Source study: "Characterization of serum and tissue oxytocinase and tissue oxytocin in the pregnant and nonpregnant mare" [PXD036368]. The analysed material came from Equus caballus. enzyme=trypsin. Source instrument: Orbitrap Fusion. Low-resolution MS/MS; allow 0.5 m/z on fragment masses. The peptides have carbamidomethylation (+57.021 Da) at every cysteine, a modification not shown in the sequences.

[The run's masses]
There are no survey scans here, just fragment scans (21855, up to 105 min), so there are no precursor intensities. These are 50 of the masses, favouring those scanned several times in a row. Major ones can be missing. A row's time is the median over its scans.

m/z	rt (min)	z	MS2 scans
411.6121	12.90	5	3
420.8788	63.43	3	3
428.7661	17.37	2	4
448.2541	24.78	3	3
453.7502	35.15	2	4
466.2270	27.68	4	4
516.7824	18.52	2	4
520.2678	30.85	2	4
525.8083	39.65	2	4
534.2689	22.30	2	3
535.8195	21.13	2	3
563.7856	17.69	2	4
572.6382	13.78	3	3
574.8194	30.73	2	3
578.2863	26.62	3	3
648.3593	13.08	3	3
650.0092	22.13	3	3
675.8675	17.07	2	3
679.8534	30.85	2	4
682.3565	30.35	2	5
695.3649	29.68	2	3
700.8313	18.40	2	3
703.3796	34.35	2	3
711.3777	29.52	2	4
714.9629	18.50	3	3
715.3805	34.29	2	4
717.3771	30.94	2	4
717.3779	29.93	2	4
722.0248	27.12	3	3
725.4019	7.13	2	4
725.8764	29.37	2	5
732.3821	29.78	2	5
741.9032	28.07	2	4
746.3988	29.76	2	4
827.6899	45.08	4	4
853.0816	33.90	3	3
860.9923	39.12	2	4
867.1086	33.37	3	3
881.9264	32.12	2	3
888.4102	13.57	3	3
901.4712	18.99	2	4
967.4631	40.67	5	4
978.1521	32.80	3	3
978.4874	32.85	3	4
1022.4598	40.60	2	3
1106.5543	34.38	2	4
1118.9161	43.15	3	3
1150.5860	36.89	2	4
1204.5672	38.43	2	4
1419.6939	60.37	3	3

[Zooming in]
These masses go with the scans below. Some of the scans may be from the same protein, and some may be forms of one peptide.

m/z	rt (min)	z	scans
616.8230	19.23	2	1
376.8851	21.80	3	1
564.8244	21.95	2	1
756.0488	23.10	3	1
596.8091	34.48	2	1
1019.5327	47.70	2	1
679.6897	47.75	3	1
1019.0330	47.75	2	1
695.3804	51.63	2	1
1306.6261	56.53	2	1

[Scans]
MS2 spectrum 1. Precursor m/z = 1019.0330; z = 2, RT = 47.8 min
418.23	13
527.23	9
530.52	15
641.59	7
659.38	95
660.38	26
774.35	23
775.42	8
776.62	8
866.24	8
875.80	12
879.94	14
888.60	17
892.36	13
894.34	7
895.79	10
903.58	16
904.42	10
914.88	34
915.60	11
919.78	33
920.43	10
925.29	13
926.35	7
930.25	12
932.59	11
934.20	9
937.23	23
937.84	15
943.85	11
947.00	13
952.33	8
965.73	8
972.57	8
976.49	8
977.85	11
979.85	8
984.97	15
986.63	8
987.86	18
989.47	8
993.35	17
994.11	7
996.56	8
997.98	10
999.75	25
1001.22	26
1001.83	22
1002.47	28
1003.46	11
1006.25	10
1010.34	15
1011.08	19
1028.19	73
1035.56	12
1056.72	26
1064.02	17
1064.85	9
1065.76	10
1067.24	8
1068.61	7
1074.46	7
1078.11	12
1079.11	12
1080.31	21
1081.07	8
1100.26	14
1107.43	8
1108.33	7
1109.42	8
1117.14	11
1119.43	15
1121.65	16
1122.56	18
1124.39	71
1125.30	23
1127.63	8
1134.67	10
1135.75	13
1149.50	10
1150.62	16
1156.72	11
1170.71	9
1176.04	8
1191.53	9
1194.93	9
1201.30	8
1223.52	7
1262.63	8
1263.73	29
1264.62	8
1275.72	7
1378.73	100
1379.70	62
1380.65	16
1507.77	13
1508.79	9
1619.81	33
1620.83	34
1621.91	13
Top hit: FNRPFLLFVEDELNQR [very strong]
Source protein: Uterine serpin (D5SHI5)
Explained peaks: 1378.73 b11 | 659.38 y5 | 1379.70 b11 isotope | 1619.81 y13 | 1263.73 b10 | 1002.47 y8 | 660.38 y5 isotope | 774.35 y6 | 888.60 b7 or y14++ | 1507.77 b12 | 418.23 b3 | 1035.56 b8 | 1003.46 y8 isotope | 1149.50 y9 | 1134.67 b9 | 1508.79 b12 isotope | 1262.63 y10 | 775.42 b6 | 1264.62 b10 isotope

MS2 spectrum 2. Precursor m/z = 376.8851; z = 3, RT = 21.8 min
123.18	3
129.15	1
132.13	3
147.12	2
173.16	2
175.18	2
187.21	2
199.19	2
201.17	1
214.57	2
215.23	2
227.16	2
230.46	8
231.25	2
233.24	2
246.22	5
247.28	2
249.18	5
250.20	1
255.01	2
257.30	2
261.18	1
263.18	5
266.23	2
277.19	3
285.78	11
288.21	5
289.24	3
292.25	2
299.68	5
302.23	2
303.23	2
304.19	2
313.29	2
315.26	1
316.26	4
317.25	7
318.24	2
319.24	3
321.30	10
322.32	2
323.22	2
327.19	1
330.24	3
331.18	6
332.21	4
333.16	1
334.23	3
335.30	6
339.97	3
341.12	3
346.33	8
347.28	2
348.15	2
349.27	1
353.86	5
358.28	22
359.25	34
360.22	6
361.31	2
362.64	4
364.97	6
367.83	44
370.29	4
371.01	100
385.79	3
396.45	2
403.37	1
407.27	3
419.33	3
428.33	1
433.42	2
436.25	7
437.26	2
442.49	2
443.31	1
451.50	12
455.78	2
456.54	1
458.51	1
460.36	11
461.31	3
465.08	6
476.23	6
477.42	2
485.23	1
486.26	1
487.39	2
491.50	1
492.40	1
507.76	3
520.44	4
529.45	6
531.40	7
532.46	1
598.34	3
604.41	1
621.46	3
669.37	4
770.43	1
Top hit: AEHLFATIVK [very strong]
Source protein: Uterine serpin (D5SHI5)
Explained peaks: 371.01 prec-H2O+++ | 359.25 y3 | 460.36 y4 | 531.40 y5 | 360.22 y3 isotope | 246.22 y2 | 299.68 b5++ | 669.37 b6 | 598.34 b5 | 461.31 y4 isotope | 266.23 y5++ | 532.46 y5 isotope

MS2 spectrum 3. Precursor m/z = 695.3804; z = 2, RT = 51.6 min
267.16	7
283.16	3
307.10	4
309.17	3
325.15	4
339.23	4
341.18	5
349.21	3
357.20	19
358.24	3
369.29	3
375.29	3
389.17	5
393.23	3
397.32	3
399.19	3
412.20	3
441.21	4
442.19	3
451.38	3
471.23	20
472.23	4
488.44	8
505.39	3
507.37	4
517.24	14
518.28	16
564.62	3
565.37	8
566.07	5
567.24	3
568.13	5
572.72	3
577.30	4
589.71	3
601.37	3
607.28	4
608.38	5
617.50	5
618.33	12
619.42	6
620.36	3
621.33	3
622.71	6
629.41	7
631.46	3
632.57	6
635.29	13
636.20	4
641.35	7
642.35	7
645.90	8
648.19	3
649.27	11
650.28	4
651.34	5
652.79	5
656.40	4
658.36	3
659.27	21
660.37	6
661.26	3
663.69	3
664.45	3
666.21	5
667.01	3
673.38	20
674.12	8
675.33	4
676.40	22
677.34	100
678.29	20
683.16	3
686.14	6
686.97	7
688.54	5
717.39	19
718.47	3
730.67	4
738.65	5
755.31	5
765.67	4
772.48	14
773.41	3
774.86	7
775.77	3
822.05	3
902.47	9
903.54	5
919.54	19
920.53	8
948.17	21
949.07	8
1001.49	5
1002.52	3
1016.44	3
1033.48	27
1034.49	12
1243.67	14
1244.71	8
Top hit: QLFVGQVFNPLQ [very strong]
Source protein: Uterine serpin (D5SHI5)
Explained peaks: 1033.48 b9 | 471.23 y4 or b4-NH3 | 673.38 b6 | 717.39 y6 | 357.20 y3 | 919.54 b8 | 772.48 b7 | 1243.67 b11 | 517.24 a5 | 618.33 y5 | 1034.49 b9 isotope | 902.47 y8 | 920.53 b8 isotope | 619.42 y5 isotope | 389.17 b3 | 903.54 y8 isotope | 1001.49 y9 | 339.23 y3-H2O | 656.40 b6-NH3 | 358.24 y3 isotope | 773.41 b7 isotope | 1002.52 y9 isotope | 718.47 y6 isotope

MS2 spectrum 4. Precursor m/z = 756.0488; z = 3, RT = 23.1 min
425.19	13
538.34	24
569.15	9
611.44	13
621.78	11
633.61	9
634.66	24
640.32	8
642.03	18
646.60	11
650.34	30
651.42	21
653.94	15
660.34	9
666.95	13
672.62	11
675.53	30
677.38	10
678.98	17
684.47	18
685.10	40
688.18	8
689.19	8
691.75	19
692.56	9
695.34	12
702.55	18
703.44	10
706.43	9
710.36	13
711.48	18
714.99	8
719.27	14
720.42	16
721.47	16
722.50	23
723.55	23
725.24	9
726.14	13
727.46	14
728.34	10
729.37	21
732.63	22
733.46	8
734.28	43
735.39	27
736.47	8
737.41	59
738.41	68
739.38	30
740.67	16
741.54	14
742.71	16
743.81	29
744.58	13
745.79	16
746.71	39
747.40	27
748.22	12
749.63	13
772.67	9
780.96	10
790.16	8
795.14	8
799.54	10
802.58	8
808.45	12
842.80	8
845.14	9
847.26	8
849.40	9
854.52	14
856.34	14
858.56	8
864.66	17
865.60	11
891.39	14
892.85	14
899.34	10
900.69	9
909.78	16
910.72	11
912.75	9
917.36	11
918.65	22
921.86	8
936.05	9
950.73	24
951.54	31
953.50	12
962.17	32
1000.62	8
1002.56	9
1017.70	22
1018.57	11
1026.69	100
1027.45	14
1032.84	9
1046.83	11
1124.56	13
Top hit: TIESQENDKPSDEAALILHR [very strong]
Source protein: Alpha-mannosidase (MAN2A1, F6VHV0)
Explained peaks: 1026.69 y18++ | 737.41 b13++ | 685.10 y18+++ | 962.17 y17++ | 675.53 y12++ | 538.34 y4 | 722.50 y6 | 918.65 y16++ | 854.52 y15++ | 1124.56 y10 | 611.44 y11++ | 425.19 y3 | 808.45 b15++ | 917.36 b8 | 688.18 b6 | 790.16 y14++ | 802.58 b7

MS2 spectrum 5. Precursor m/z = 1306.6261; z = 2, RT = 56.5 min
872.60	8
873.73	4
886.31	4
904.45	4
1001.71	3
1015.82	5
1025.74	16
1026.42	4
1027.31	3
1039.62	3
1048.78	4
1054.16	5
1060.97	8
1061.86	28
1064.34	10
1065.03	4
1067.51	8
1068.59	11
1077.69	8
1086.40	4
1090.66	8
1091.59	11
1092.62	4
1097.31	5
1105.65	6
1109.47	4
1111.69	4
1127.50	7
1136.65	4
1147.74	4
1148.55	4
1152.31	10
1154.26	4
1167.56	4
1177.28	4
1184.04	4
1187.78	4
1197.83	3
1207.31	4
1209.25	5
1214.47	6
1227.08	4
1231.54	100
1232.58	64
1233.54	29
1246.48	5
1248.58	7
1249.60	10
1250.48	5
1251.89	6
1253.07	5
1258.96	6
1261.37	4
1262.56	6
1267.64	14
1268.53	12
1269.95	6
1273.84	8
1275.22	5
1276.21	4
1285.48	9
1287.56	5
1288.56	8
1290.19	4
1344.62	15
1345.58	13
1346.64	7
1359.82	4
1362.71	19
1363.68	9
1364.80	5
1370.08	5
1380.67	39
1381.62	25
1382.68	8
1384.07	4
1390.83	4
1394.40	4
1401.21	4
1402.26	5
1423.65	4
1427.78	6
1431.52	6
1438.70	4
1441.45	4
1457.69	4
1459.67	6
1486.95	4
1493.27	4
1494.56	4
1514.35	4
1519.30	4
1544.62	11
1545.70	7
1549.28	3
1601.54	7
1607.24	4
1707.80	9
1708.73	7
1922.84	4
Top hit: SDVQM[Oxidation]LDVYSLIPFDNPDGGVWK as its M+1 isotope [strong]
Source protein: Alpha-mannosidase (MAN2A1, F6VHV0)
Explained peaks: 1231.54 y11 | 1232.58 y11 isotope | 1380.67 b12 | 1381.62 b12 isotope | 1362.71 b12-H2O | 1344.62 y12 | 1267.64 b11 | 1345.58 y12 isotope | 1268.53 b11 isotope | 1544.62 y14 | 1091.59 y19++ | 1249.60 b11-H2O | 1707.80 y15 | 1363.68 b12-H2O isotope | 1067.51 b9 | 872.60 y8 | 1545.70 y14 isotope | 1708.73 y15 isotope | 1459.67 b13-H2O | 904.45 b8 | 873.73 y8 isotope | 886.31 b8-H2O | 1457.69 y13

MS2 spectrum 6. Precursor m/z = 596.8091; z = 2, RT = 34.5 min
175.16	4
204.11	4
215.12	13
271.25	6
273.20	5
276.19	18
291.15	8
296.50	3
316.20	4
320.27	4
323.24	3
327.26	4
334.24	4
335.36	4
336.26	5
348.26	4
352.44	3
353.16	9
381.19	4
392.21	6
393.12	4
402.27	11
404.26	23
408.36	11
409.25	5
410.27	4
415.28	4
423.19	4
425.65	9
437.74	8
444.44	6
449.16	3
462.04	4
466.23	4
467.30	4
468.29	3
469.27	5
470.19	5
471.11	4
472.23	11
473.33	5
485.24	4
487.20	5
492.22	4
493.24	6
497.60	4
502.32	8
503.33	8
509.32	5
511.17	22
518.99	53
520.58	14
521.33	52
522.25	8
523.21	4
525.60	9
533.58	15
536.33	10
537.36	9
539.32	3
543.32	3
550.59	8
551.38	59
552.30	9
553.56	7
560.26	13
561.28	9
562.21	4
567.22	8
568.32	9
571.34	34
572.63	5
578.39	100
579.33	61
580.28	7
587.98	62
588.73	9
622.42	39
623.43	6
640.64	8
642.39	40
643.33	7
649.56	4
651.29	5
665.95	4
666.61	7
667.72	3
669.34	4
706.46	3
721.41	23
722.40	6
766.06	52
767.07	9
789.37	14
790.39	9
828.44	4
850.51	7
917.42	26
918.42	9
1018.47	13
Top hit: GVWEVAFQTR [very strong]
Source protein: Uterine serpin (D5SHI5)
Explained peaks: 587.98 prec-H2O++ | 551.38 y4 | 518.99 y8++ | 642.39 b6 | 622.42 y5 | 571.34 b5 | 917.42 b8 | 721.41 y6 | 404.26 y3 | 276.19 y2 | 789.37 b7 | 1018.47 b9 | 472.23 b4 | 552.30 y4 isotope | 918.42 b8 isotope | 568.32 y9++ | 790.39 b7 isotope | 425.65 y7++ | 643.33 b6 isotope | 850.51 y7 | 722.40 y6 isotope | 623.43 y5 isotope | 175.16 y1 | 543.32 a5

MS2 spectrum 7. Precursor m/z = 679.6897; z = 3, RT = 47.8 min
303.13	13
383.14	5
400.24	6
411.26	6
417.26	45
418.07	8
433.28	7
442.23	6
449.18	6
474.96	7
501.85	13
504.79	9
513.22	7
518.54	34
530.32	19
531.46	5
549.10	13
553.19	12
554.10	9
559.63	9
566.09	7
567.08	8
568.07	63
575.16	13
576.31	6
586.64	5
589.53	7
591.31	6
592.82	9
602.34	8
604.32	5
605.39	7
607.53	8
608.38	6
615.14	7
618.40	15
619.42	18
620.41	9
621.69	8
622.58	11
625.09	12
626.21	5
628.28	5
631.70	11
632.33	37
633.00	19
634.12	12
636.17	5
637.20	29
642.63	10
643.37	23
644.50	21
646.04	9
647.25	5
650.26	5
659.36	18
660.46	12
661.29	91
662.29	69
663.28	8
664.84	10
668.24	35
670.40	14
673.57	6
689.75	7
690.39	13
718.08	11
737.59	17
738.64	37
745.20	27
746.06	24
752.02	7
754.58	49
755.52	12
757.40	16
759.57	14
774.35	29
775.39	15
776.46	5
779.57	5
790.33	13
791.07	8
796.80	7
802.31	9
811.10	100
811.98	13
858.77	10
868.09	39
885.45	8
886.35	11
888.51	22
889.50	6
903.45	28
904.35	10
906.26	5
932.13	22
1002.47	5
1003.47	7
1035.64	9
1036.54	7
The same neutral mass as scan 1, at another charge and at about the same time. Recurring here: that scan's b8, y5, y6 and y8.
Top hit: FNRPFLLFVEDELNQR [very strong]
Source protein: Uterine serpin (D5SHI5)
Explained peaks: 811.10 b13++ | 568.07 b9++ | 754.58 b12++ | 417.26 y3 | 868.09 b14++ | 518.54 b8++ | 774.35 y6 | 903.45 y7 | 932.13 b15++ | 888.51 b7 or y14++ | 530.32 y4 | 659.36 y5 | 757.40 b6-H2O or y6-NH3 | 303.13 y2 | 501.85 y8++ | 886.35 y7-NH3 | 904.35 y7 isotope | 1035.64 b8 | 885.45 y7-H2O | 418.07 y3 isotope | 1036.54 b8 isotope | 531.46 y4 isotope | 1002.47 y8

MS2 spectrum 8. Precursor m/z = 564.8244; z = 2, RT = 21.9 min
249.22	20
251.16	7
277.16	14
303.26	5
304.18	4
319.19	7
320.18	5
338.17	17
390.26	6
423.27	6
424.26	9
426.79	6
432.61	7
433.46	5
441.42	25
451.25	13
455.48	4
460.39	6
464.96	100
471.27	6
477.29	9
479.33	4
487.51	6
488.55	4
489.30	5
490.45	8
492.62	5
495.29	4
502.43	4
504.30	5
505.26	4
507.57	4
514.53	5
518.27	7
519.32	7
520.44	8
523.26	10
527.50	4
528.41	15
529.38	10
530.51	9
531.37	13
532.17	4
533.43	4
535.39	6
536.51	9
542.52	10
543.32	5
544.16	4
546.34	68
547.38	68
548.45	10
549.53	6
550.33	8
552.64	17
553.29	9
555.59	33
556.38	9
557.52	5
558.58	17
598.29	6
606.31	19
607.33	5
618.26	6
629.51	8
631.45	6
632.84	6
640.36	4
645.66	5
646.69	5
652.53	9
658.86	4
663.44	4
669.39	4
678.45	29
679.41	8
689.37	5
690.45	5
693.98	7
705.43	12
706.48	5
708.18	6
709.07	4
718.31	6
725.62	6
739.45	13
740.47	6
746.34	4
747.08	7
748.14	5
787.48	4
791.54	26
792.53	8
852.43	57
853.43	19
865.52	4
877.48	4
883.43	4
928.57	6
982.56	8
The same neutral mass as scan 2, at another charge and at about the same time. Shared peaks include scan 2's b5, b6, y4 and y5.
Top hit: AEHLFATIVK [very strong]
Source protein: Uterine serpin (D5SHI5)
Explained peaks: 464.96 y8++ | 555.59 prec-H2O++ | 678.45 y6 | 791.54 y7 | 338.17 b3 | 451.25 b4 | 531.37 y5 | 982.56 b9 | 679.41 y6 isotope | 792.53 y7 isotope | 460.39 y4 | 598.29 b5 | 928.57 y8 | 423.27 a4 | 883.43 b8 | 532.17 y5 isotope | 669.39 b6 | 865.52 b8-H2O

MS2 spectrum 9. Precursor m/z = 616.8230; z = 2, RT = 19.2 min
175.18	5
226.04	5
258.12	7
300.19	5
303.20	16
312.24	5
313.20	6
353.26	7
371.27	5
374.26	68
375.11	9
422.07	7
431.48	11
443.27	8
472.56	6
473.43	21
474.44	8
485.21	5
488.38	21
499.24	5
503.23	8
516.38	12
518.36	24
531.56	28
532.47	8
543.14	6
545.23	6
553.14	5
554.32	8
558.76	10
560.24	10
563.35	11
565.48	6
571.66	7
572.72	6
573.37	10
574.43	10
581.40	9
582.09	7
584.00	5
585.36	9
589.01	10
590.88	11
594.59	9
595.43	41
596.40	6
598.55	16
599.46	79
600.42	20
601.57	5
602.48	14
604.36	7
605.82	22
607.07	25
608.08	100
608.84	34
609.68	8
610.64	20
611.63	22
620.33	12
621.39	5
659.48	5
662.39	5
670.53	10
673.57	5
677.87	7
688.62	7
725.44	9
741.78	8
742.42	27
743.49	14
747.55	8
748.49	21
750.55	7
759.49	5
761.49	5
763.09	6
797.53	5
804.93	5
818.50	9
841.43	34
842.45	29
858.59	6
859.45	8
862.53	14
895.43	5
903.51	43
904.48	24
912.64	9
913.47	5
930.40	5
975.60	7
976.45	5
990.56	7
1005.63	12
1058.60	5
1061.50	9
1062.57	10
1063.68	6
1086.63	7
Top hit: EQINQFVAQR [very strong]
Source protein: Uterine serpin (D5SHI5)
Explained peaks: 608.08 prec-H2O++ | 374.26 y3 | 595.43 b5-H2O | 841.43 b7-H2O | 742.42 b6-H2O | 488.38 y8++ | 473.43 y4 | 748.49 y6 | 303.20 y2 | 743.49 b6-H2O isotope | 862.53 y7 | 620.33 y5 | 585.36 a5 | 375.11 y3 isotope | 859.45 b7 | 474.44 y4 isotope | 353.26 b3-H2O | 1086.63 y9-NH3 | 975.60 y8 | 258.12 b2 | 976.45 y8 isotope | 621.39 y5 isotope | 175.18 y1 | 485.21 b4 | 1058.60 b9 | 371.27 b3

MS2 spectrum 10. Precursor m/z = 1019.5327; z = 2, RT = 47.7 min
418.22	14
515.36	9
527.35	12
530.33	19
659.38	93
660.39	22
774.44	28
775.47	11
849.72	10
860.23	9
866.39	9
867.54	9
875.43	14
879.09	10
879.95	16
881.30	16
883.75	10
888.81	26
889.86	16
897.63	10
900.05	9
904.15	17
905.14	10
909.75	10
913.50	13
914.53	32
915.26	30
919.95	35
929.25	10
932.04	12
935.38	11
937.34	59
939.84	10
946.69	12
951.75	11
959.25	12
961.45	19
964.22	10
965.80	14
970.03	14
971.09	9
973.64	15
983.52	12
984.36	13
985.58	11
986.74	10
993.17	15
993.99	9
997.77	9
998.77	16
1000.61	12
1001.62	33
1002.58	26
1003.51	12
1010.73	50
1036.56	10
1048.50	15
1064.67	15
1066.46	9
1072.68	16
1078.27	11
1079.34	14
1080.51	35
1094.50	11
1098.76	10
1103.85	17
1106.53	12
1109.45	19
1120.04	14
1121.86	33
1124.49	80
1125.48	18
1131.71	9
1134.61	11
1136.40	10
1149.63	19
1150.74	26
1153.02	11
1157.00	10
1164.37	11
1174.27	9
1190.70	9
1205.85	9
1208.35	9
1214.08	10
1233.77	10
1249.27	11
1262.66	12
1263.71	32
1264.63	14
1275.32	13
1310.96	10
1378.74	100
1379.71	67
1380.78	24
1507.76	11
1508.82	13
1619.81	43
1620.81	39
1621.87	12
Top hit: FNRPFLLFVEDELNQR as its M+1 isotope [very strong]
Source protein: Uterine serpin (D5SHI5)
Explained peaks: 1378.74 b11 | 659.38 y5 | 1379.71 b11 isotope | 1619.81 y13 | 1263.71 b10 | 774.44 y6 | 660.39 y5 isotope | 1149.63 y9 | 530.33 y4 | 1264.63 b10 isotope | 418.22 b3 | 1262.66 y10 | 1134.61 b9 | 775.47 b6 | 1507.76 b12 | 515.36 b4

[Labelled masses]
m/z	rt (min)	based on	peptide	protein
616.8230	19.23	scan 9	EQINQFVAQR	Uterine serpin (D5SHI5)
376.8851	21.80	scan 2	AEHLFATIVK	Uterine serpin (D5SHI5)
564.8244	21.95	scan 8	AEHLFATIVK	Uterine serpin (D5SHI5)
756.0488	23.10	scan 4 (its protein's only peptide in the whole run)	TIESQENDKPSDEAALILHR	MAN2A1 (rests on one peptide)
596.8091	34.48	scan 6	GVWEVAFQTR	Uterine serpin (D5SHI5)
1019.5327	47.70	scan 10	FNRPFLLFVEDELNQR as its M+1 isotope	Uterine serpin (D5SHI5)
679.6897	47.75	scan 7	FNRPFLLFVEDELNQR	Uterine serpin (D5SHI5)
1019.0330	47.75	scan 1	FNRPFLLFVEDELNQR	Uterine serpin (D5SHI5)
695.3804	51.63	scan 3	QLFVGQVFNPLQ	Uterine serpin (D5SHI5)
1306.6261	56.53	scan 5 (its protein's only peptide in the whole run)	SDVQM[Oxidation]LDVYSLIPFDNPDGGVWK as its M+1 isotope	MAN2A1 (rests on one peptide)

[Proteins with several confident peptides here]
- Scans 1, 2, 3, 6, 7, 8, 9 and 10: 5 peptides of Uterine serpin (D5SHI5). These scans cover residues 179-188, 216-225, 256-265 and 394-421 of its 421 residues.
- Scans 4 and 5: 2 peptides of Alpha-mannosidase (MAN2A1, F6VHV0). These scans cover residues 127-149 and 1054-1073 of its 1145 residues.